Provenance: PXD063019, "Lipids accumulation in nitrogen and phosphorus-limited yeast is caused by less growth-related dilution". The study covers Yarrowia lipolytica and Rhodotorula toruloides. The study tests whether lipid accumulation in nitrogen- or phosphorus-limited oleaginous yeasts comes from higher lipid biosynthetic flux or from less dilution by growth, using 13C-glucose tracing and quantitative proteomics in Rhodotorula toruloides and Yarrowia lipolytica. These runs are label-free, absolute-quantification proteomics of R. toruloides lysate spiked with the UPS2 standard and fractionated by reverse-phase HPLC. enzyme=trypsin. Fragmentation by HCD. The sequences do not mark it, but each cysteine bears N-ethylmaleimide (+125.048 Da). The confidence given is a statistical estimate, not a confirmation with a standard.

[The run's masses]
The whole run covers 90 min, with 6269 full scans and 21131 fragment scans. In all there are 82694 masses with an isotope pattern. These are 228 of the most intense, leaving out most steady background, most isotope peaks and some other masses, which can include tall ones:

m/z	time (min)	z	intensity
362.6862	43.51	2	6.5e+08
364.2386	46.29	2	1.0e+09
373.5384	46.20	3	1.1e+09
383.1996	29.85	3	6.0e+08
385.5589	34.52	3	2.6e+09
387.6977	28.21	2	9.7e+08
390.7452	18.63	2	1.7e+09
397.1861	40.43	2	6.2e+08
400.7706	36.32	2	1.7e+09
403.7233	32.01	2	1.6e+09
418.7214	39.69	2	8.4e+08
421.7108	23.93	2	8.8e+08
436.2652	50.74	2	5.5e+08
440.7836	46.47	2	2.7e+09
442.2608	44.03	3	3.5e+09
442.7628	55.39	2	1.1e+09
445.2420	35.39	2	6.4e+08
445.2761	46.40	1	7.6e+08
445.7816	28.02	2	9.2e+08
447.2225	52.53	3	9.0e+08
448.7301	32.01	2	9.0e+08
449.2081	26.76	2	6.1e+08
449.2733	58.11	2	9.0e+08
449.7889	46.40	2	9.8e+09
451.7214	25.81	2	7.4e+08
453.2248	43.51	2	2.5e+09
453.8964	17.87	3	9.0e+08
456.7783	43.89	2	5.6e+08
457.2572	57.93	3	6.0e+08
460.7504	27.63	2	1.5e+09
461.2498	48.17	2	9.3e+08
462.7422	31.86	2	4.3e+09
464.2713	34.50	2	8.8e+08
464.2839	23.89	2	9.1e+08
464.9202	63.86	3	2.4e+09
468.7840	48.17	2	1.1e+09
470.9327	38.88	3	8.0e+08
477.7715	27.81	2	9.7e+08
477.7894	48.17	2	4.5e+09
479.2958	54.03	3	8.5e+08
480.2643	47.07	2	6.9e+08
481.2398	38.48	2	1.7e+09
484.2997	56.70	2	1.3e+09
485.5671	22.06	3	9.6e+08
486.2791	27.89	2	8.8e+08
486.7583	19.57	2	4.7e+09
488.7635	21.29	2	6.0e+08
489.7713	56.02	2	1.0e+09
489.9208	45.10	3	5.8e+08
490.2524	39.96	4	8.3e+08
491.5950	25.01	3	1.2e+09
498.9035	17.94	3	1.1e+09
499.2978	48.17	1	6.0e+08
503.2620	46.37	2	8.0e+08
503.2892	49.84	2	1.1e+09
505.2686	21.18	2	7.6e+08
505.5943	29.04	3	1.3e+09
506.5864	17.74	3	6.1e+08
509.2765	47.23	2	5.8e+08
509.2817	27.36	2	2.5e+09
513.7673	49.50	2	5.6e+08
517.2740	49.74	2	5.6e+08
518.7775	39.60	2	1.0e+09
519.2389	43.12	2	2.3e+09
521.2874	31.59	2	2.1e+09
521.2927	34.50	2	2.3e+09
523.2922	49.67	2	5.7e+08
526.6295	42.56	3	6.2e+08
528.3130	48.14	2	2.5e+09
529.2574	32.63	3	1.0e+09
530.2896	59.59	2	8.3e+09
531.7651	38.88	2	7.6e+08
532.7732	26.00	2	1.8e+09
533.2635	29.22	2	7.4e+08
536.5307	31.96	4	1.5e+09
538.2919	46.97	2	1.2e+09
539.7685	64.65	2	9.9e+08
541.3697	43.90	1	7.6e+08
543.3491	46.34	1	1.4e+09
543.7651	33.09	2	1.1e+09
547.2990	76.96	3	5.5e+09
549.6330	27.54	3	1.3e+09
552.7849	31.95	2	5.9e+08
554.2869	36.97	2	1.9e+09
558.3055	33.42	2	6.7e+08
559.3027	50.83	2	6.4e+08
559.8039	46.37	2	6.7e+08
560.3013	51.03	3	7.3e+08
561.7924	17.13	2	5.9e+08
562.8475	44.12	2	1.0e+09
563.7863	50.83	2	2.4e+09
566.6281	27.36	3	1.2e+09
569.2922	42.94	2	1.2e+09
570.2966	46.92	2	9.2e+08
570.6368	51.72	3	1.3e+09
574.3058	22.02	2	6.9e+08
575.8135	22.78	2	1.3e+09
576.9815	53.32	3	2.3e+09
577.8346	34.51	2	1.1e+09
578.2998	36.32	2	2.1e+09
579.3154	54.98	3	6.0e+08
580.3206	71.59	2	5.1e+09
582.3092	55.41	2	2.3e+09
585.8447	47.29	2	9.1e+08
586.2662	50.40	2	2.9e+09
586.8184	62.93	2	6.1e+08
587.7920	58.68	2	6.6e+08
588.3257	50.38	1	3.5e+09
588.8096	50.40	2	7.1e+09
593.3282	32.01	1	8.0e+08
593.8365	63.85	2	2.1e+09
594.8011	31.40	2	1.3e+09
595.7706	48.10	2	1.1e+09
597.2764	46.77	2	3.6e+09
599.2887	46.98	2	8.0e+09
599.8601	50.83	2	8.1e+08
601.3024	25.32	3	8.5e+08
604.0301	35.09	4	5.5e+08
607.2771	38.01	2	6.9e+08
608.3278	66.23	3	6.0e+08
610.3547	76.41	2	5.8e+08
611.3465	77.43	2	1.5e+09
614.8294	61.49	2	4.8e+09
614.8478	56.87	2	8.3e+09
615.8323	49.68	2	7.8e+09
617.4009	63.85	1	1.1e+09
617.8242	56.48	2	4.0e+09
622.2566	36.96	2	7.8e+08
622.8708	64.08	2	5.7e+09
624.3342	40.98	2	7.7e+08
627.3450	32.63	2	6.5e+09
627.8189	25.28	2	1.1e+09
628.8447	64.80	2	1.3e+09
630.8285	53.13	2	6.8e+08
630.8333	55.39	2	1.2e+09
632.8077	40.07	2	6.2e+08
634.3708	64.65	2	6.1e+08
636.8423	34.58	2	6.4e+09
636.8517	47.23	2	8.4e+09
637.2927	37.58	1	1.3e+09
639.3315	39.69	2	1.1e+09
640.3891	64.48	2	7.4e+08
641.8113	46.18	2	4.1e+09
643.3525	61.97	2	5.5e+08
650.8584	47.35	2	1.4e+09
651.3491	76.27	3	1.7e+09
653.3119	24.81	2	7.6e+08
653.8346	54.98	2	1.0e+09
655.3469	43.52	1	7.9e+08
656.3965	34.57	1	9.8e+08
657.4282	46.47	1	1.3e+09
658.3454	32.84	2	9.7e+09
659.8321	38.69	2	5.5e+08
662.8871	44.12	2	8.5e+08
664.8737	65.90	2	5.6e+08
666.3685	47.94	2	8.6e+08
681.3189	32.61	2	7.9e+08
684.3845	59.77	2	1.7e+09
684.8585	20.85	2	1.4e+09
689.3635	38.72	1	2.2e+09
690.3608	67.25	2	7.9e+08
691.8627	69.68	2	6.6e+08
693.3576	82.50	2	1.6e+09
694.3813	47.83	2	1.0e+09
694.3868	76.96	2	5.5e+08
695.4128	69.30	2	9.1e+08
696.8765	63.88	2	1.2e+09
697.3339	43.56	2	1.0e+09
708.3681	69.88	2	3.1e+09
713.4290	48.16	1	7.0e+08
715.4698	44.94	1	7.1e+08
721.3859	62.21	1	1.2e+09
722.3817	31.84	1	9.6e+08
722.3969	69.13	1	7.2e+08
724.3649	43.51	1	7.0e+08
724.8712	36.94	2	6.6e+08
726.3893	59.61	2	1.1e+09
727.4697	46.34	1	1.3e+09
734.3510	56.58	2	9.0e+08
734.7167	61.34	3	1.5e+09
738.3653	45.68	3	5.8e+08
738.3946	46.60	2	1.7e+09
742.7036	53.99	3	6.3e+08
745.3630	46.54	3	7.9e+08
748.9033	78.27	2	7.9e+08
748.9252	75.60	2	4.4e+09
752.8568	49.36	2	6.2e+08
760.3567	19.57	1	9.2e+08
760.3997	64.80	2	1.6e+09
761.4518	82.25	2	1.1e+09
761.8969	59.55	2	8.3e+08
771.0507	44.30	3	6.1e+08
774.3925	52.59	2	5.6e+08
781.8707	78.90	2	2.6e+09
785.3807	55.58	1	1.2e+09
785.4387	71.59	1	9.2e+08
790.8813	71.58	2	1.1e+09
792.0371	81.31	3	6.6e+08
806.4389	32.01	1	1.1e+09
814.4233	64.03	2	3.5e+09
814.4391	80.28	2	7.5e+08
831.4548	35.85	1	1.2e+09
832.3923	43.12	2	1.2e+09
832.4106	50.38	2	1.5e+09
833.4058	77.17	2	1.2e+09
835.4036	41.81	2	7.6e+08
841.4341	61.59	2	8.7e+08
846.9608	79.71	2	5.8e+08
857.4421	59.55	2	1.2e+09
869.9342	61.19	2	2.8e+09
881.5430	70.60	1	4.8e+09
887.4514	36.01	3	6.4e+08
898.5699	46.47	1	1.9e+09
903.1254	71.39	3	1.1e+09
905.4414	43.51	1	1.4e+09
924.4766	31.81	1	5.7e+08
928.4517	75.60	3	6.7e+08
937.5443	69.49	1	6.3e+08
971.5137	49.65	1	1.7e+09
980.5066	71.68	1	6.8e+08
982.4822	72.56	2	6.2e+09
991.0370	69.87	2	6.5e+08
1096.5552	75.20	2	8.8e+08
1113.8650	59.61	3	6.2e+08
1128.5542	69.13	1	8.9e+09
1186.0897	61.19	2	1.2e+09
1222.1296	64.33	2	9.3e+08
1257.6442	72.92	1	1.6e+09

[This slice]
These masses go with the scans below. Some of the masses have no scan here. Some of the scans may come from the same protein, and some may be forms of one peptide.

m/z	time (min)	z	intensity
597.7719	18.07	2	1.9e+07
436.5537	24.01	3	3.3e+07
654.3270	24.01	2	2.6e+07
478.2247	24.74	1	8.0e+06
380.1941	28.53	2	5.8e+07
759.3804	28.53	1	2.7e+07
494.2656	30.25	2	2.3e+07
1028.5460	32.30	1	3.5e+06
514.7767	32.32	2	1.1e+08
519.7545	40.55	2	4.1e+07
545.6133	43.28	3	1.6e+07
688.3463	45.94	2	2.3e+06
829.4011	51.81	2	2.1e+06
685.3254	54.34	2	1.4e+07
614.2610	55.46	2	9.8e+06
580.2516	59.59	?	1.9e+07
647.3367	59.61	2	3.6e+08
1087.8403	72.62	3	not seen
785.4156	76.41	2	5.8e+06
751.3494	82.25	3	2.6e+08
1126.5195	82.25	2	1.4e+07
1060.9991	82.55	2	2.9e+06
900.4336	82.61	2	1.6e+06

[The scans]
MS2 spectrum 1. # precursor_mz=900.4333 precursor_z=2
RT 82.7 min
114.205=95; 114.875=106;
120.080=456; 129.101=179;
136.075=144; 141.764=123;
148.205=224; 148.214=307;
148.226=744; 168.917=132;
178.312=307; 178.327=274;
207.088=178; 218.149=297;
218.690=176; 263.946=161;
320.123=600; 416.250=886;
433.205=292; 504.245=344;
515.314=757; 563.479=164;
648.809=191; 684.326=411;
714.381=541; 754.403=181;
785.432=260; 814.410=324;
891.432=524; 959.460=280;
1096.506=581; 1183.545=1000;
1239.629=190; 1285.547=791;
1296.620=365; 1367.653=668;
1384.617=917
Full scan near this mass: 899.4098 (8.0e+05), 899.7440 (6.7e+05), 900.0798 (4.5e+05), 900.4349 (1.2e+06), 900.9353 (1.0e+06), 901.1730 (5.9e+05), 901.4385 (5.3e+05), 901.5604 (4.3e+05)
Matches:
  GDFIALSHTCDVPTAK | very strong
From: Cytidine deaminase-like protein (FGENESH: predicted gene_2.450, A0A0K3CA69)
Identified fragments: immonium F at 120.080; y1-H2O at 129.101; y2 at 218.149; b3 at 320.123; y4 at 416.250; b4 at 433.205; b5 at 504.245; y5 at 515.314; y11++ at 648.809; y12++ at 684.326; y14++ at 814.410; precursor-H2O++ at 891.432; y9 at 1096.506; y10 at 1183.545; b11 at 1285.547; y11 at 1296.620; y12 at 1367.653; b12 at 1384.617

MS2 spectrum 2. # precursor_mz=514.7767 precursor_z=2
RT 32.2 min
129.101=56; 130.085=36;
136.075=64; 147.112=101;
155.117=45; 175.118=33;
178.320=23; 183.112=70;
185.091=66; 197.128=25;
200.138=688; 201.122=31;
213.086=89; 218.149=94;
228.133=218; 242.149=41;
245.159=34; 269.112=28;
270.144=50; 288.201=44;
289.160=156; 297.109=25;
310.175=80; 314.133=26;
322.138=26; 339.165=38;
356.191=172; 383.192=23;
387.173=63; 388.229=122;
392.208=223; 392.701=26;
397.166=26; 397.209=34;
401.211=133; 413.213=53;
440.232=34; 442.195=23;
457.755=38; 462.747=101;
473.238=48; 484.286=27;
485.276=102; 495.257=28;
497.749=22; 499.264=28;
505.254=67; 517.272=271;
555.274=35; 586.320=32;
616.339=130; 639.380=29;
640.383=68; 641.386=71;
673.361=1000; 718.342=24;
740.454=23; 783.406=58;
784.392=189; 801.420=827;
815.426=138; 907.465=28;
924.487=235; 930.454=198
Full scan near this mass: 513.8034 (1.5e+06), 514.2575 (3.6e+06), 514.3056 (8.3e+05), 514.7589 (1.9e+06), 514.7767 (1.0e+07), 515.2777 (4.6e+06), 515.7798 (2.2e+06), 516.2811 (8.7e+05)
Matches:
  NLQGVEVGGR | very strong
From: BY PROTMAP: gi|472588227|gb|EMS25699.1| cleavage stimulation factor subunit 2 [Rhodosporidium toruloides NP11] gi|647396013|emb|CDR38030.1| RHTO0S03e02080g1_1 [Rhodosporidium toruloides] (FGENESH: predicted gene_8.115, A0A0K3CFB7)
Identified fragments: y1 at 175.118; a2 at 200.138; b2 at 228.133; internal LQ at 242.149; y3 at 289.160; b3-NH3 at 339.165; b3 at 356.191; y4 at 388.229; y8-H2O++ at 392.208; y8-NH3++ at 392.701; y8++ at 401.211; b4 at 413.213; y9++ at 457.755; b5-NH3 at 495.257; y5-H2O at 499.264; y5 at 517.272; y6 at 616.339; y7 at 673.361; y8-H2O at 783.406; y8-NH3 at 784.392; y8 at 801.420

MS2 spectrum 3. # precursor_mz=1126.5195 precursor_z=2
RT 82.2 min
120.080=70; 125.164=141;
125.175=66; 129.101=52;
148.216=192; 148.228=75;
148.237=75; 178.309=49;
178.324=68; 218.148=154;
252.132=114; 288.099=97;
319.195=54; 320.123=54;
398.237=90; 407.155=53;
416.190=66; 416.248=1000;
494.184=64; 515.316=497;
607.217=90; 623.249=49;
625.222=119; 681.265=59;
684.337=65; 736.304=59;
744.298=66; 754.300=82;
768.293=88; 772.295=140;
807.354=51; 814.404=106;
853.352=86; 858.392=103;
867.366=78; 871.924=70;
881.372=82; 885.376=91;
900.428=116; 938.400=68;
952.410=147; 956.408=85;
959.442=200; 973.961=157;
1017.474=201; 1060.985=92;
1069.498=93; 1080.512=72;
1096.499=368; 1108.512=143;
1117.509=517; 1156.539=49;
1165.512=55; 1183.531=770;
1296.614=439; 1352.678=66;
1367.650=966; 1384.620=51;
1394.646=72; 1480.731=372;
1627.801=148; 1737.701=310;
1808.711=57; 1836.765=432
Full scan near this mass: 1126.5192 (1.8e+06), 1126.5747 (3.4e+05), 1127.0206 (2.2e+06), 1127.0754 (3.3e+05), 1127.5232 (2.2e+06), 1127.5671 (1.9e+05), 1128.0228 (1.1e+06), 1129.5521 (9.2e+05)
Against scan 1, the neutral mass is about 452.17 Da heavier. Shared peaks include scan 1's y4, y5, y9, y10, y11, y12, y12++ and y14++. Moved by the same mass: that scan's b3 to 772.295 (b7 here), b4 to 885.376 (b8 here), b5 to 956.408 (b9 here), b11 to 1737.701 (b15 here), b12 to 1836.765 (b16 here).
Matches:
  MSSFGDFIALSHTCDVPTAK | very strong
From: Cytidine deaminase-like protein (FGENESH: predicted gene_2.450, A0A0K3CA69)
Identified fragments: immonium F at 120.080; y1-H2O at 129.101; y2 at 218.148; b3-H2O at 288.099; y3 at 319.195; internal FGD at 320.123; y4-H2O at 398.237; internal SFGD at 407.155; y4 at 416.248; y5 at 515.316; b6-H2O at 607.217; b6 at 625.222; y12++ at 684.337; a7 at 744.298; b7 at 772.295; y14++ at 814.404; y7 at 858.392; b8-H2O at 867.366; y15++ at 871.924; b8 at 885.376; y16++ at 900.428; b9-H2O at 938.400; b9 at 956.408; y8 at 959.442; y17++ at 973.961; y18++ at 1017.474; y19++ at 1060.985; b10 at 1069.498; y9 at 1096.499; precursor-H2O++ at 1117.509; b11 at 1156.539; y10-H2O at 1165.512; y10 at 1183.531; y11 at 1296.614; y12 at 1367.650; b13 at 1394.646; y13 at 1480.731; y14 at 1627.801; b15 at 1737.701; b16 at 1836.765

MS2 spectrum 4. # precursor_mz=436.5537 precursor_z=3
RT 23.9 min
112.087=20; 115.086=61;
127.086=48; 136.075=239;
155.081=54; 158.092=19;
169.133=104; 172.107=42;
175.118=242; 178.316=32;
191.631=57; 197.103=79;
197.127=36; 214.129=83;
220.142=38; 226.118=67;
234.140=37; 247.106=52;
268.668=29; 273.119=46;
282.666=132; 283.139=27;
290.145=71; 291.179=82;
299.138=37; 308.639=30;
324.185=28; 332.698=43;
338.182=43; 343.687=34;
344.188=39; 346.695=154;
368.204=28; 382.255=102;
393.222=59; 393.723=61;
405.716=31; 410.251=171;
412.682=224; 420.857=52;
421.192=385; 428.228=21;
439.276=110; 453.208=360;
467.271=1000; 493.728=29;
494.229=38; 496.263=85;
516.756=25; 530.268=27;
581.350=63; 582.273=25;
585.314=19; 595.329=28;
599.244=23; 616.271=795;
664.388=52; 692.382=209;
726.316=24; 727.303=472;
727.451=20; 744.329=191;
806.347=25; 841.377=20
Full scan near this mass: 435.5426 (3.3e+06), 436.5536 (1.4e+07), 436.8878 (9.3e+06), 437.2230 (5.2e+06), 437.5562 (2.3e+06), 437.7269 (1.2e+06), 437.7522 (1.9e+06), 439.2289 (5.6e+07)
Matches:
  GRPVGPQYYDR | very strong
From: BY PROTMAP: gi|472584014|gb|EMS21630.1| aminocarboxymuconate-semialdehyde decarboxylase [Rhodosporidium toruloides NP11] gi|647400345|emb|CDR45740.1| RHTO0S11e03928g1_1 [Rhodosporidium toruloides] (FGENESH: predicted gene_3.151, A0A0K3C812)
Identified fragments: immonium R-NH3 at 112.087; internal GP-CO at 127.086; immonium Y at 136.075; internal GP at 155.081; y1-NH3 at 158.092; internal PV-CO at 169.133; y1 at 175.118; b2-NH3 at 197.103; internal PV at 197.127; b2 at 214.129; internal PQ at 226.118; b5++ at 234.140; y2-NH3 at 273.119; b6++ at 282.666; internal GPQ at 283.139; y2 at 290.145; y4++ at 308.639; b7-NH3++ at 338.182; b7++ at 346.695; a4 at 382.255; b4-NH3 at 393.222; b4 at 410.251; y6-NH3++ at 412.682; y6++ at 421.192; b8++ at 428.228; a5 at 439.276; y3 at 453.208; b5 at 467.271; y4-NH3 at 599.244; y4 at 616.271; a7 at 664.388; b7 at 692.382; y5-H2O at 726.316; y5-NH3 at 727.303; y5 at 744.329; y6 at 841.377

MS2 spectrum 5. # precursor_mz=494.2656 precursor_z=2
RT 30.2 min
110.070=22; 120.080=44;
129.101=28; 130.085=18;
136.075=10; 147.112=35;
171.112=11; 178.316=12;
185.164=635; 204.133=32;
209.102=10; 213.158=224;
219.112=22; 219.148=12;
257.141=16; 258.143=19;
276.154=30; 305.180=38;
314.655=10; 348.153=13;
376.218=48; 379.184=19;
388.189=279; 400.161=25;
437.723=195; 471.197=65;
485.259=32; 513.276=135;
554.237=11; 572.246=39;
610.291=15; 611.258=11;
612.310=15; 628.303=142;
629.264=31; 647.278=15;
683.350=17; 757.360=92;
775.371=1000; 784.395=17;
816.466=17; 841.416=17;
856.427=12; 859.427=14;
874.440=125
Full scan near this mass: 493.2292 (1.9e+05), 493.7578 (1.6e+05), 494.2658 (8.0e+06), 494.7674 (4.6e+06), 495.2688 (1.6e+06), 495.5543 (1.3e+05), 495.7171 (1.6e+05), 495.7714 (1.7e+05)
Matches:
  LVFDHATGK | very strong
From: BY PROTMAP: gi|472588227|gb|EMS25699.1| cleavage stimulation factor subunit 2 [Rhodosporidium toruloides NP11] gi|647396013|emb|CDR38030.1| RHTO0S03e02080g1_1 [Rhodosporidium toruloides] (FGENESH: predicted gene_8.115, A0A0K3CFB7)
Identified fragments: immonium H at 110.070; immonium F at 120.080; y1-H2O at 129.101; y1-NH3 at 130.085; y1 at 147.112; a2 at 185.164; y2 at 204.133; internal HA at 209.102; b2 at 213.158; y5++ at 257.141; y3 at 305.180; y6++ at 314.655; y4 at 376.218; y7-H2O++ at 379.184; y7++ at 388.189; internal FDH at 400.161; y8++ at 437.723; internal FDHA at 471.197; precursor-H2O++ at 485.259; y5 at 513.276; y6-H2O at 610.291; b5 at 612.310; y6 at 628.303; b6 at 683.350; y7-H2O at 757.360; y7 at 775.371; b7 at 784.395; b8 at 841.416; y8-H2O at 856.427; y8 at 874.440

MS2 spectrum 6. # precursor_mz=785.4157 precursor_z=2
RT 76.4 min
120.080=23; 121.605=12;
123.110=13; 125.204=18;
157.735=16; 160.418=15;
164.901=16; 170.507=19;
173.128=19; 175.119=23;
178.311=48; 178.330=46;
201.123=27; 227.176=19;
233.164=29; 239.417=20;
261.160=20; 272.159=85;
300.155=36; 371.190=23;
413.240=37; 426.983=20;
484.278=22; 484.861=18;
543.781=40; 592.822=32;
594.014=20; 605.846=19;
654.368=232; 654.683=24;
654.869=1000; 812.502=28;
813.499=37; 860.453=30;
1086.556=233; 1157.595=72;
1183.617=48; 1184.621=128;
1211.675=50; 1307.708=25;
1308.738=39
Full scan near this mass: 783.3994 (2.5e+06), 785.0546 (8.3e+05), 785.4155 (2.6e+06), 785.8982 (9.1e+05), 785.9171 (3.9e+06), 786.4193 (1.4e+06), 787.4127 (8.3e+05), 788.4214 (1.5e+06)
Matches:
  ADLLAPEGVFPGVER | moderate
From: BY PROTMAP: gi|472584014|gb|EMS21630.1| aminocarboxymuconate-semialdehyde decarboxylase [Rhodosporidium toruloides NP11] gi|647400345|emb|CDR45740.1| RHTO0S11e03928g1_1 [Rhodosporidium toruloides] (FGENESH: predicted gene_3.151, A0A0K3C812), if the peptide is right
Identified fragments: immonium F at 120.080; y1 at 175.119; a3 at 272.159; b3 at 300.155; b4 at 413.240; b5 at 484.278; y10++ at 543.781; y8 at 860.453; y10 at 1086.556; y11 at 1157.595

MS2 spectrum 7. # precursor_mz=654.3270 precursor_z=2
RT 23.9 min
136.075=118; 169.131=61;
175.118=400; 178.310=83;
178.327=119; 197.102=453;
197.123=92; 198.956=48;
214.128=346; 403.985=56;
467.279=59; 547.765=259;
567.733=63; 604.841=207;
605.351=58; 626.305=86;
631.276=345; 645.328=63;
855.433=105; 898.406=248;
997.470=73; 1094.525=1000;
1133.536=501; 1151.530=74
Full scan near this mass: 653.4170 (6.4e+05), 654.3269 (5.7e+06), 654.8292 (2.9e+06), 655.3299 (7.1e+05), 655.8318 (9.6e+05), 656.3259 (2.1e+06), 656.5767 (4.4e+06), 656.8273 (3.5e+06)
The same neutral mass as scan 4, in a different charge state and at about the same time. Shared peaks include that scan's b2, b5 and y1.
Matches:
  GRPVGPQYYDR | very strong
From: BY PROTMAP: gi|472584014|gb|EMS21630.1| aminocarboxymuconate-semialdehyde decarboxylase [Rhodosporidium toruloides NP11] gi|647400345|emb|CDR45740.1| RHTO0S11e03928g1_1 [Rhodosporidium toruloides] (FGENESH: predicted gene_3.151, A0A0K3C812)
Identified fragments: immonium Y at 136.075; y1 at 175.118; b2-NH3 at 197.102; b2 at 214.128; b5 at 467.279; y9++ at 547.765; precursor-H2O++ at 645.328; b8 at 855.433; y7 at 898.406; y8 at 997.470; y9 at 1094.525; b10 at 1133.536

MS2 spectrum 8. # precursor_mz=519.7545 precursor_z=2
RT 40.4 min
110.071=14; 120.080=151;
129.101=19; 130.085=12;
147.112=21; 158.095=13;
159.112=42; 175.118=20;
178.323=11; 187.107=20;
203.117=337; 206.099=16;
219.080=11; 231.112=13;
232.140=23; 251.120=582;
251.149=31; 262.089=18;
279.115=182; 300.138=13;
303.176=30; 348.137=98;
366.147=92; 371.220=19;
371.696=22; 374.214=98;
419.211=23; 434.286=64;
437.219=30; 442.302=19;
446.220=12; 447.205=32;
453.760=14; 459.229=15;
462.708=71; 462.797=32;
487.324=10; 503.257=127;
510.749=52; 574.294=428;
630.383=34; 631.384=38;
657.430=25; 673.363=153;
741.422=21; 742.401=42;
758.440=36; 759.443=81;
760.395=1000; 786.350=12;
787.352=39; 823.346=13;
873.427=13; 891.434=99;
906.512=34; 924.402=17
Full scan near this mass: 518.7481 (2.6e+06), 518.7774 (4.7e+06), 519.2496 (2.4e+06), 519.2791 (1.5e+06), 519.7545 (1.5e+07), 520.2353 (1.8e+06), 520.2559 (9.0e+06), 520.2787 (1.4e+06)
Matches:
  FMSVAEAAGR | very strong
From: Hydantoinase B/oxoprolinase domain-containing protein (AAT19DRAFT_9536, A0A2T0A2F8)
Identified fragments: immonium F at 120.080; internal SV-CO at 159.112; y1 at 175.118; internal SV at 187.107; internal MS at 219.080; y2 at 232.140; a2 at 251.120; b2 at 279.115; y3 at 303.176; b3-H2O at 348.137; b3 at 366.147; y8-H2O++ at 371.696; y4 at 374.214; y9-H2O++ at 437.219; y9++ at 446.220; b4-H2O at 447.205; y5 at 503.257; precursor-H2O++ at 510.749; y6 at 574.294; y7 at 673.363; y8 at 760.395; y9-H2O at 873.427; y9 at 891.434

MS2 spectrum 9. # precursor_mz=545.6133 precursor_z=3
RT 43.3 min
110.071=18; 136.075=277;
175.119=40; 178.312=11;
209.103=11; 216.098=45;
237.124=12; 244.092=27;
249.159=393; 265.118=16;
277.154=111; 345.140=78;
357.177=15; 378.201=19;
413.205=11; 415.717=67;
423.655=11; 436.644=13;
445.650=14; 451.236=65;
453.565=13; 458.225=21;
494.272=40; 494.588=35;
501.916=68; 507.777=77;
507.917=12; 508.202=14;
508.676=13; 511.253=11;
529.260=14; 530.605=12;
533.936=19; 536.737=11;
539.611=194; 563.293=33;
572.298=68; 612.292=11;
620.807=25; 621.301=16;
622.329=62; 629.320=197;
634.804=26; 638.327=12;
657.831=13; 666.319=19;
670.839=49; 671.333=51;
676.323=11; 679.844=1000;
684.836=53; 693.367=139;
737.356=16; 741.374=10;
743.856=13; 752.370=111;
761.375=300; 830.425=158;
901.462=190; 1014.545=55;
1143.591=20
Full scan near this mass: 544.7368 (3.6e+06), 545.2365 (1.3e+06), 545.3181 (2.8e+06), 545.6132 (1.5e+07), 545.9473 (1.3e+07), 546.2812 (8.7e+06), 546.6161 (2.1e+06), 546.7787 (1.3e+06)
Matches:
  LYTNEIAHAQGYVR | very strong
From: BY PROTMAP: gi|472582302|gb|EMS19994.1| DNA replication complex GINS protein SLD5 [Rhodosporidium toruloides NP11] gi|647400207|emb|CDR45492.1| RHTO0S11e00782g1_1 [Rhodosporidium toruloides] (FGENESH: predicted gene_3.26, A0A0K3C7L8)
Identified fragments: immonium H at 110.071; immonium Y at 136.075; y1 at 175.119; internal AH at 209.103; internal TN at 216.098; internal YT-CO at 237.124; internal NE at 244.092; a2 at 249.159; internal YT at 265.118; b2 at 277.154; internal TNE at 345.140; internal NEI at 357.177; b3 at 378.201; y7++ at 415.717; y8++ at 451.236; y12+++ at 453.565; internal TNEI at 458.225; y4 at 494.272; y9++ at 507.777; y13+++ at 507.917; internal YTNE at 508.202; precursor-H2O+++ at 539.611; y10-H2O++ at 563.293; y10++ at 572.298; y11-NH3++ at 620.807; y5 at 622.329; y11++ at 629.320; y12-H2O++ at 670.839; y12-NH3++ at 671.333; y12++ at 679.844; y6 at 693.367; y13-H2O++ at 752.370; y13++ at 761.375; y7 at 830.425; y8 at 901.462; y9 at 1014.545; y10 at 1143.591

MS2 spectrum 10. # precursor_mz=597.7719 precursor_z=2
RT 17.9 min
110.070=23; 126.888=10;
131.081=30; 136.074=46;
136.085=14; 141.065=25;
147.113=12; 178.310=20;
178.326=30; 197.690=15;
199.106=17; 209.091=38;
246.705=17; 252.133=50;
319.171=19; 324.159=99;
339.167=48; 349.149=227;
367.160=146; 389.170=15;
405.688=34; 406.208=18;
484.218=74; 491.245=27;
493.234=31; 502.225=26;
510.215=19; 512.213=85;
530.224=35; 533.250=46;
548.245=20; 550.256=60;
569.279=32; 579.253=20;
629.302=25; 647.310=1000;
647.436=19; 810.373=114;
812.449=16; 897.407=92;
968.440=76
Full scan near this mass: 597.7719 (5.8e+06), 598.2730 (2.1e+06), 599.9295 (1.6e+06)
Matches:
  EPASYPGSSGSR | very strong
From: Hydantoinase B/oxoprolinase domain-containing protein (AAT19DRAFT_9536, A0A2T0A2F8)
Identified fragments: immonium Y at 136.074; a2 at 199.106; b2-H2O at 209.091; y3 at 319.171; y7++ at 324.159; b4-H2O at 367.160; y8++ at 405.688; y5 at 493.234; b5-H2O at 530.224; y11++ at 533.250; y6 at 550.256; y7-H2O at 629.302; y7 at 647.310; y8 at 810.373; y9 at 897.407; y10 at 968.440

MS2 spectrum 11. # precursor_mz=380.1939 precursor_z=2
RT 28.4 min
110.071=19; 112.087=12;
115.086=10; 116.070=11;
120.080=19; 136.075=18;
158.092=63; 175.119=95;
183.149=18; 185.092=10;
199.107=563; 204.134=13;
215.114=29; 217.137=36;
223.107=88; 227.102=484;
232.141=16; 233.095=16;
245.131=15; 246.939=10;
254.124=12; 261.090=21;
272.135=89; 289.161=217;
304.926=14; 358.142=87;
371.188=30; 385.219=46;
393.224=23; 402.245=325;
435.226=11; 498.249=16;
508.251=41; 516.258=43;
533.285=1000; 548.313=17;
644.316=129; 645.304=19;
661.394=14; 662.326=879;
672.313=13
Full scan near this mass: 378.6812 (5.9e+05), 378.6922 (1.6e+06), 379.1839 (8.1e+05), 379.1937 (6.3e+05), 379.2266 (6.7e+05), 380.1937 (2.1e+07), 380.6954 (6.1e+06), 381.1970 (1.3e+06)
Matches:
  PEMLGGR | very strong
From: Cytidine deaminase-like protein (FGENESH: predicted gene_2.450, A0A0K3CA69)
Identified fragments: immonium R-NH3 at 112.087; y1-NH3 at 158.092; y1 at 175.119; a2 at 199.107; y2-NH3 at 215.114; internal ML-CO at 217.137; b2 at 227.102; y2 at 232.141; internal EM-CO at 233.095; internal ML at 245.131; internal EM at 261.090; y3-NH3 at 272.135; y3 at 289.161; b3 at 358.142; precursor-H2O++ at 371.188; y4-NH3 at 385.219; y4 at 402.245; y5-NH3 at 516.258; y5 at 533.285; y6-H2O at 644.316; y6-NH3 at 645.304; y6 at 662.326

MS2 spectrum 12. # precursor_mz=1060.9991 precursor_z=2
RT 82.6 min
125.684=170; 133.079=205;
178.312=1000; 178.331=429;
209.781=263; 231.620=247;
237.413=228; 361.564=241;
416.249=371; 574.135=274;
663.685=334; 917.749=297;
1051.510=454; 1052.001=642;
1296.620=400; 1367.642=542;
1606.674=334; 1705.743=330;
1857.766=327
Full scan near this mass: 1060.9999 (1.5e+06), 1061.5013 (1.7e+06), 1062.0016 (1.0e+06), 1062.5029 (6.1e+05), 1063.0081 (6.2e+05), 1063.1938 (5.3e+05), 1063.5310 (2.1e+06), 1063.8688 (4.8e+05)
Compared with scan 3, this peptide measures about 131.04 Da lighter. Recurring here: that scan's y4, y11 and y12. Moved by the same mass: scan 3's b15 to 1606.674 (b14 here), b16 to 1705.743 (b15 here).
Matches:
  SSFGDFIALSHTCDVPTAK | weak
From: Cytidine deaminase-like protein (FGENESH: predicted gene_2.450, A0A0K3CA69), if the peptide is right
Identified fragments: y4 at 416.249; precursor-H2O++ at 1052.001; y11 at 1296.620; y12 at 1367.642; b14 at 1606.674; b15 at 1705.743

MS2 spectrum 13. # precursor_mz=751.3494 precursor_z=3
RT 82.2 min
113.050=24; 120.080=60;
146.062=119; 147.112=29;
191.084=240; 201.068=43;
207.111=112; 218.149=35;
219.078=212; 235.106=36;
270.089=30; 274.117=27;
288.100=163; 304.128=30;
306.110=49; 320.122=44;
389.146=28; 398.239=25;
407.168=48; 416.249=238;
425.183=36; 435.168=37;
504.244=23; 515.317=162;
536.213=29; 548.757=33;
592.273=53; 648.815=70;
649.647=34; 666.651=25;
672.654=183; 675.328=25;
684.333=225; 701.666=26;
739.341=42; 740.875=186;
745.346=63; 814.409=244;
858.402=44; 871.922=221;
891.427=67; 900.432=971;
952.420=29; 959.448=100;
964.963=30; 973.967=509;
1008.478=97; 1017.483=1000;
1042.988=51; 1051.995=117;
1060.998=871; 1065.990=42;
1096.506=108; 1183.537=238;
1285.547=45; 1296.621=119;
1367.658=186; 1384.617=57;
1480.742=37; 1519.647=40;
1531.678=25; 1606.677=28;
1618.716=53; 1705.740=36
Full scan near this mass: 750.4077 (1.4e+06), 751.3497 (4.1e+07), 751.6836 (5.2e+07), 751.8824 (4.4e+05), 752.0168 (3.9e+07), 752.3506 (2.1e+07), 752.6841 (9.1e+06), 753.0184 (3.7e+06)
The same neutral mass as scan 3, in a different charge state and at about the same time. Recurring here: scan 3's y12++, y13, y14++, y15++, y16++, y17++, y18++ and y19++.
Matches:
  MSSFGDFIALSHTCDVPTAK | very strong
From: Cytidine deaminase-like protein (FGENESH: predicted gene_2.450, A0A0K3CA69)
Identified fragments: immonium F at 120.080; y1 at 147.112; a2 at 191.084; b2-H2O at 201.068; internal SF-CO at 207.111; y2 at 218.149; b2 at 219.078; internal SF at 235.106; b3-H2O at 288.100; b3 at 306.110; internal FGD at 320.122; y4-H2O at 398.239; y4 at 416.249; b4-H2O at 435.168; y5 at 515.317; y9++ at 548.757; y10++ at 592.273; y11++ at 648.815; y17+++ at 649.647; y12-H2O++ at 675.328; y12++ at 684.333; y13++ at 740.875; precursor-H2O+++ at 745.346; y14++ at 814.409; y7 at 858.402; y15++ at 871.922; y16-H2O++ at 891.427; y16++ at 900.432; y8 at 959.448; y17-H2O++ at 964.963; y17++ at 973.967; y18-H2O++ at 1008.478; y18++ at 1017.483; y19-H2O++ at 1051.995; y19++ at 1060.998; y9 at 1096.506; y10 at 1183.537; y11 at 1296.621; y12 at 1367.658; y13 at 1480.742

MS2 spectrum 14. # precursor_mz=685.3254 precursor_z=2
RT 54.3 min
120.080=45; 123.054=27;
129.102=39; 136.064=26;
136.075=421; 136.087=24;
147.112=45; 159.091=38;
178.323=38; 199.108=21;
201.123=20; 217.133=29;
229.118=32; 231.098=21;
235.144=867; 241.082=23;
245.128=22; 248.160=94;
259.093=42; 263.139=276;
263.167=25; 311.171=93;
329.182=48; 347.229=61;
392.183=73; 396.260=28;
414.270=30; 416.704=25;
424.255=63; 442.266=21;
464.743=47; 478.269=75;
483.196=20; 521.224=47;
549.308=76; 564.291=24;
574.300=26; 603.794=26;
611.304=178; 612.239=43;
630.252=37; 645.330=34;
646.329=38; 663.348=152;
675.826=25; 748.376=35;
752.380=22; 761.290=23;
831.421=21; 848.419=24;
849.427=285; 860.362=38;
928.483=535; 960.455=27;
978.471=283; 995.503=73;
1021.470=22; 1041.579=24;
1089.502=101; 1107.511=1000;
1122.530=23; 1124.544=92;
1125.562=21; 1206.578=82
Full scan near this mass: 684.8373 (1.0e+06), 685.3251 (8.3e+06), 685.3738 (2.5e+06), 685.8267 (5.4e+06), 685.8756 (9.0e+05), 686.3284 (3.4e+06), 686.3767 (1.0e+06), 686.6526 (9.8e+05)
Matches:
  YVEEWNAMVTK | very strong
From: BY PROTMAP: gi|472584915|gb|EMS22490.1| HAD-superfamily hydrolase, subfamily IIB [Rhodosporidium toruloides NP11] gi|647400949|emb|CDR46822.1| RHTO0S13e02256g1_1 [Rhodosporidium toruloides] (FGENESH: predicted gene_16.150, A0A0K3CQJ0)
Identified fragments: y1-H2O at 129.102; immonium Y at 136.075; y1 at 147.112; immonium W at 159.091; internal VT at 201.123; internal VE at 229.118; internal EE-CO at 231.098; a2 at 235.144; internal EE-H2O at 241.082; b2-H2O at 245.128; y2 at 248.160; internal EE at 259.093; b2 at 263.139; y3 at 347.229; b3 at 392.183; y7-NH3++ at 416.704; y4 at 478.269; b4 at 521.224; y5 at 549.308; y10++ at 603.794; y6-NH3 at 646.329; y6 at 663.348; y7-H2O at 831.421; y7 at 849.427; y8-H2O at 960.455; y8 at 978.471; y9-H2O at 1089.502; y9 at 1107.511; y10 at 1206.578

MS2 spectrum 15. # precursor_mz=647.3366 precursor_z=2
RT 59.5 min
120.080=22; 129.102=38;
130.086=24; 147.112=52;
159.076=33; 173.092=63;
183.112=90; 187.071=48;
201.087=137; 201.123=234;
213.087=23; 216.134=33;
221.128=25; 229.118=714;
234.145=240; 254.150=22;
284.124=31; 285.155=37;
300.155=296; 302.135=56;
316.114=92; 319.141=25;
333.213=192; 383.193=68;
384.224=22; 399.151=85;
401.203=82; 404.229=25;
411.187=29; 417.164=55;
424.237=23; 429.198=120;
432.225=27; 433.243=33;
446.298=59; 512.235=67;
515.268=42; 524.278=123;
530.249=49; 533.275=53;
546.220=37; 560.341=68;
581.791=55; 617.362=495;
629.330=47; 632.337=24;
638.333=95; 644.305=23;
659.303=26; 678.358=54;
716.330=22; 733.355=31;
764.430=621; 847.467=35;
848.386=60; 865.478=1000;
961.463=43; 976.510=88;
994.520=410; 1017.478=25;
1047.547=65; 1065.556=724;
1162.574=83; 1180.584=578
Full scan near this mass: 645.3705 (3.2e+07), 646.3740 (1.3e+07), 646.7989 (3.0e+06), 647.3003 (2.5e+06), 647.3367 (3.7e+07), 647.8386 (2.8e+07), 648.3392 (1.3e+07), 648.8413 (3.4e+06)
Matches:
  IDAETFGNIVSK | very strong
From: Cytidine deaminase-like protein (FGENESH: predicted gene_2.450, A0A0K3CA69)
Identified fragments: immonium F at 120.080; y1-H2O at 129.102; y1-NH3 at 130.086; y1 at 147.112; internal DA-CO at 159.076; internal AE-CO at 173.092; internal DA at 187.071; internal AE at 201.087; a2 at 201.123; y2-H2O at 216.134; b2 at 229.118; y2 at 234.145; internal AET-H2O at 284.124; internal GNI at 285.155; b3 at 300.155; internal AET at 302.135; internal DAE at 316.114; internal FGN at 319.141; y3 at 333.213; internal GNIV at 384.224; a4 at 401.203; b4-H2O at 411.187; internal DAET at 417.164; y8-H2O++ at 424.237; b4 at 429.198; internal FGNI at 432.225; y8++ at 433.243; y4 at 446.298; b5-H2O at 512.235; y10-H2O++ at 524.278; b5 at 530.249; y5 at 560.341; y11-H2O++ at 581.791; y6 at 617.362; precursor-H2O++ at 638.333; b6-H2O at 659.303; b7-H2O at 716.330; y7 at 764.430; y8-H2O at 847.467; b8 at 848.386; y8 at 865.478; b9 at 961.463; y9-H2O at 976.510; y9 at 994.520; y10-H2O at 1047.547; y10 at 1065.556; y11-H2O at 1162.574; y11 at 1180.584

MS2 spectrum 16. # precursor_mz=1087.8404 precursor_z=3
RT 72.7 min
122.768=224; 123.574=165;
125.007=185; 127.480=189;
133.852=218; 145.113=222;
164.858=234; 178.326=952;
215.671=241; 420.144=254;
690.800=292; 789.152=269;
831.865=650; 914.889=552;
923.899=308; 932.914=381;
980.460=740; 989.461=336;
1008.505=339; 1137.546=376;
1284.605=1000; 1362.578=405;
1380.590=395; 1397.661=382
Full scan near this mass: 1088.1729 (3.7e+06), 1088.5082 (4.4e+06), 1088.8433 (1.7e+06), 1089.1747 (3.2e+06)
Matches:
  GHHADIGGVSAGSM(+15.99)SPNATTIFEEGANIETFK | weak
  GHHADIGGVSSGSMSPNATTIFEEGANIETFK | very weak
Identified fragments, assuming the first: b15++ at 690.800; b18++ at 831.865; b20-H2O++ at 923.899; b20++ at 932.914; b21-H2O++ at 980.460; b21++ at 989.461; y9 at 1008.505; y10 at 1137.546; y11 at 1284.605; b15-H2O at 1362.578; b15 at 1380.590

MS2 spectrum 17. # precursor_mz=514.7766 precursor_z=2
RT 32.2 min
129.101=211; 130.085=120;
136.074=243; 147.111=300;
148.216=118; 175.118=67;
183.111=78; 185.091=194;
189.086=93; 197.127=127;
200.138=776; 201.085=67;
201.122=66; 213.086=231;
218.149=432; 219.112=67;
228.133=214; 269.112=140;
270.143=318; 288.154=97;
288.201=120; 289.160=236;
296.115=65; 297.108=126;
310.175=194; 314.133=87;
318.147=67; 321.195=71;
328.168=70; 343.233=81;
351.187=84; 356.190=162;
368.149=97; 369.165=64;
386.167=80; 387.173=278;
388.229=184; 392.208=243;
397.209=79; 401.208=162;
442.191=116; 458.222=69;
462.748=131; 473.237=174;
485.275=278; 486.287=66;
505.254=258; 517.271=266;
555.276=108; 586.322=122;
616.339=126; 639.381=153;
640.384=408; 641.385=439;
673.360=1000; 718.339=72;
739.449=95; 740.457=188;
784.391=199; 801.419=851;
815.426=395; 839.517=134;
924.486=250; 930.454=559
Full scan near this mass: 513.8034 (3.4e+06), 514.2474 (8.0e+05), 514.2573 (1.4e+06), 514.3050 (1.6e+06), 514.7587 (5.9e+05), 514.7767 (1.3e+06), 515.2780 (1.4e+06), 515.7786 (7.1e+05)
Same precursor as scan 2 and at about the same time. Recurring here: that scan's y1, y3, y4, y5, y6, y7, y8 and y8++.
Matches:
  NLQGVEVGGR | very strong
From: BY PROTMAP: gi|472588227|gb|EMS25699.1| cleavage stimulation factor subunit 2 [Rhodosporidium toruloides NP11] gi|647396013|emb|CDR38030.1| RHTO0S03e02080g1_1 [Rhodosporidium toruloides] (FGENESH: predicted gene_8.115, A0A0K3CFB7)
Identified fragments: y1 at 175.118; a2 at 200.138; b2 at 228.133; y3 at 289.160; b3 at 356.190; y4 at 388.229; y8-H2O++ at 392.208; y8++ at 401.208; y5 at 517.271; y6 at 616.339; y7 at 673.360; y8-NH3 at 784.391; y8 at 801.419

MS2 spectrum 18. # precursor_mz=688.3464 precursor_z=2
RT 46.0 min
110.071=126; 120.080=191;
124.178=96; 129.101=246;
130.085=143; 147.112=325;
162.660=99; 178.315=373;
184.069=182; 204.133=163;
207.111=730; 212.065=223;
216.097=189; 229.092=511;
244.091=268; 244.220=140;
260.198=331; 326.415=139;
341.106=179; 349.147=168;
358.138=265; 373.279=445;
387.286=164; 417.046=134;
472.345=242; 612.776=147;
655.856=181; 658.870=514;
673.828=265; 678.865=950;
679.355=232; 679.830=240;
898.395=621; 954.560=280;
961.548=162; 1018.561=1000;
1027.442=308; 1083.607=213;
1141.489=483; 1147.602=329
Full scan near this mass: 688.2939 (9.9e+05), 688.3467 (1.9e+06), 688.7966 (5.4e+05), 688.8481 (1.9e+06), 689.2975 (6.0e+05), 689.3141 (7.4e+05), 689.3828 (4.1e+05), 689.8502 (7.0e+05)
Matches:
  NNEGNEM(+15.99)VVLLK | very strong
From: BY PROTMAP: gi|472584014|gb|EMS21630.1| aminocarboxymuconate-semialdehyde decarboxylase [Rhodosporidium toruloides NP11] gi|647400345|emb|CDR45740.1| RHTO0S11e03928g1_1 [Rhodosporidium toruloides] (FGENESH: predicted gene_3.151, A0A0K3C812)
Identified fragments: y1-H2O at 129.101; y1-NH3 at 130.085; y1 at 147.112; b2-NH3 at 212.065; b2 at 229.092; y2 at 260.198; b3-NH3 at 341.106; b3 at 358.138; y3 at 373.279; y4 at 472.345; precursor-H2O++ at 679.355; precursor-NH3++ at 679.830; y9-CH4SO at 954.560; y8 at 961.548; y9 at 1018.561; y10-CH4SO at 1083.607; y10 at 1147.602

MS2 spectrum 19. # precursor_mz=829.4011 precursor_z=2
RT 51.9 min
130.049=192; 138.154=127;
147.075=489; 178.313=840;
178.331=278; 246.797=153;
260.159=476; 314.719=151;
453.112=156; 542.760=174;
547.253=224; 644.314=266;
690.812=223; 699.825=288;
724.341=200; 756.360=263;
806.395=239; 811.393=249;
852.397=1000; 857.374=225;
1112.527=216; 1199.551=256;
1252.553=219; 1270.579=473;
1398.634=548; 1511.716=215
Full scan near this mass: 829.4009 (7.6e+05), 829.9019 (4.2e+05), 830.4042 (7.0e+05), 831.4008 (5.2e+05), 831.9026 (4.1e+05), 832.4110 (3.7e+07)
Matches:
  NPVEHFQPYSAQLQ | very strong
From: NADH:ubiquinone oxidoreductase 30kDa subunit domain-containing protein (AAT19DRAFT_11702, A0A2S9ZWC2)
Identified fragments: y1-NH3 at 130.049; y1 at 147.075; y2 at 260.159; internal PYSAQ at 547.253; b12-H2O++ at 690.812; b12++ at 699.825; b6 at 724.341; b13++ at 756.360; y7 at 806.395; b7 at 852.397; b9 at 1112.527; b10 at 1199.551; b11-H2O at 1252.553; b11 at 1270.579; b12 at 1398.634; b13 at 1511.716

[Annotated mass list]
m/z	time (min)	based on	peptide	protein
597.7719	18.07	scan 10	EPASYPGSSGSR	Hydantoinase B/oxoprolinase domain-containing protein (A0A2T0A2F8)
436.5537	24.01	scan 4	GRPVGPQYYDR	BY PROTMAP: gi|472584014|gb|EMS21630.1| aminocarboxymuconate-semialdehyde decarboxylase [Rhodosporidium toruloides NP11] gi|647400345|emb|CDR45740.1| RHTO0S11e03928g1_1 [Rhodosporidium toruloides] (A0A0K3C812)
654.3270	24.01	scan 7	GRPVGPQYYDR	BY PROTMAP: gi|472584014|gb|EMS21630.1| aminocarboxymuconate-semialdehyde decarboxylase [Rhodosporidium toruloides NP11] gi|647400345|emb|CDR45740.1| RHTO0S11e03928g1_1 [Rhodosporidium toruloides] (A0A0K3C812)
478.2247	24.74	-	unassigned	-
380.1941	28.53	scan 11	PEMLGGR	Cytidine deaminase-like protein (A0A0K3CA69)
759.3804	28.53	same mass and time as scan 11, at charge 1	PEMLGGR	Cytidine deaminase-like protein (A0A0K3CA69)
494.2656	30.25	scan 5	LVFDHATGK	BY PROTMAP: gi|472588227|gb|EMS25699.1| cleavage stimulation factor subunit 2 [Rhodosporidium toruloides NP11] gi|647396013|emb|CDR38030.1| RHTO0S03e02080g1_1 [Rhodosporidium toruloides] (A0A0K3CFB7)
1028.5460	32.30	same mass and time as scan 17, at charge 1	NLQGVEVGGR	BY PROTMAP: gi|472588227|gb|EMS25699.1| cleavage stimulation factor subunit 2 [Rhodosporidium toruloides NP11] gi|647396013|emb|CDR38030.1| RHTO0S03e02080g1_1 [Rhodosporidium toruloides] (A0A0K3CFB7)
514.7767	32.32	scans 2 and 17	NLQGVEVGGR	BY PROTMAP: gi|472588227|gb|EMS25699.1| cleavage stimulation factor subunit 2 [Rhodosporidium toruloides NP11] gi|647396013|emb|CDR38030.1| RHTO0S03e02080g1_1 [Rhodosporidium toruloides] (A0A0K3CFB7)
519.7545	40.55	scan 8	FMSVAEAAGR	Hydantoinase B/oxoprolinase domain-containing protein (A0A2T0A2F8)
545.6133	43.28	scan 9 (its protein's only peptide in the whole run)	LYTNEIAHAQGYVR	BY PROTMAP: gi|472582302|gb|EMS19994.1| DNA replication complex GINS protein SLD5 [Rhodosporidium toruloides NP11] gi|647400207|emb|CDR45492.1| RHTO0S11e00782g1_1 [Rhodosporidium toruloides] (A0A0K3C7L8) (rests on one peptide)
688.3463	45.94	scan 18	NNEGNEM(+15.99)VVLLK	BY PROTMAP: gi|472584014|gb|EMS21630.1| aminocarboxymuconate-semialdehyde decarboxylase [Rhodosporidium toruloides NP11] gi|647400345|emb|CDR45740.1| RHTO0S11e03928g1_1 [Rhodosporidium toruloides] (A0A0K3C812)
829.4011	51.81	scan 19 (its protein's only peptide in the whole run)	NPVEHFQPYSAQLQ	NADH:ubiquinone oxidoreductase 30kDa subunit domain-containing protein (A0A2S9ZWC2) (rests on one peptide)
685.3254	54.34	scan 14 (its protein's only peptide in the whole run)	YVEEWNAMVTK	BY PROTMAP: gi|472584915|gb|EMS22490.1| HAD-superfamily hydrolase, subfamily IIB [Rhodosporidium toruloides NP11] gi|647400949|emb|CDR46822.1| RHTO0S13e02256g1_1 [Rhodosporidium toruloides] (A0A0K3CQJ0) (rests on one peptide)
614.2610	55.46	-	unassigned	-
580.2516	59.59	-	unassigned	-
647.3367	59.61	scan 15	IDAETFGNIVSK	Cytidine deaminase-like protein (A0A0K3CA69)
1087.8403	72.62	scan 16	GHHADIGGVSAGSM(+15.99)SPNATTIFEEGANIETFK (only a guess)	-
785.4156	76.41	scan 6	ADLLAPEGVFPGVER (uncertain)	BY PROTMAP: gi|472584014|gb|EMS21630.1| aminocarboxymuconate-semialdehyde decarboxylase [Rhodosporidium toruloides NP11] gi|647400345|emb|CDR45740.1| RHTO0S11e03928g1_1 [Rhodosporidium toruloides] (A0A0K3C812), if the peptide is right
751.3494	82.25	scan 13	MSSFGDFIALSHTCDVPTAK	Cytidine deaminase-like protein (A0A0K3CA69)
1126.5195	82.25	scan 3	MSSFGDFIALSHTCDVPTAK	Cytidine deaminase-like protein (A0A0K3CA69)
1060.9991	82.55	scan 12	SSFGDFIALSHTCDVPTAK (uncertain)	Cytidine deaminase-like protein (A0A0K3CA69), if the peptide is right
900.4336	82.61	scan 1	GDFIALSHTCDVPTAK	Cytidine deaminase-like protein (A0A0K3CA69)

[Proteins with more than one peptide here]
- Scans 1, 3, 11, 13 and 15: 4 peptides of Cytidine deaminase-like protein (FGENESH: predicted gene_2.450, A0A0K3CA69). These scans cover residues 60-66, 332-351 and 415-426 of its 619 residues. Scan 12 may belong here too.
- Scans 2, 5 and 17: 2 peptides of BY PROTMAP: gi|472588227|gb|EMS25699.1| cleavage stimulation factor subunit 2 [Rhodosporidium toruloides NP11] gi|647396013|emb|CDR38030.1| RHTO0S03e02080g1_1 [Rhodosporidium toruloides] (FGENESH: predicted gene_8.115, A0A0K3CFB7). These scans cover residues 45-53 and 74-83 of its 434 residues.
- Scans 4, 7 and 18: 2 peptides of BY PROTMAP: gi|472584014|gb|EMS21630.1| aminocarboxymuconate-semialdehyde decarboxylase [Rhodosporidium toruloides NP11] gi|647400345|emb|CDR45740.1| RHTO0S11e03928g1_1 [Rhodosporidium toruloides] (FGENESH: predicted gene_3.151, A0A0K3C812). These scans cover residues 37-48 and 59-69 of its 410 residues. Scan 6 may belong here too.
- Scans 8 and 10: 2 peptides of Hydantoinase B/oxoprolinase domain-containing protein (AAT19DRAFT_9536, A0A2T0A2F8). These scans cover residues 18-27 and 185-196 of its 584 residues.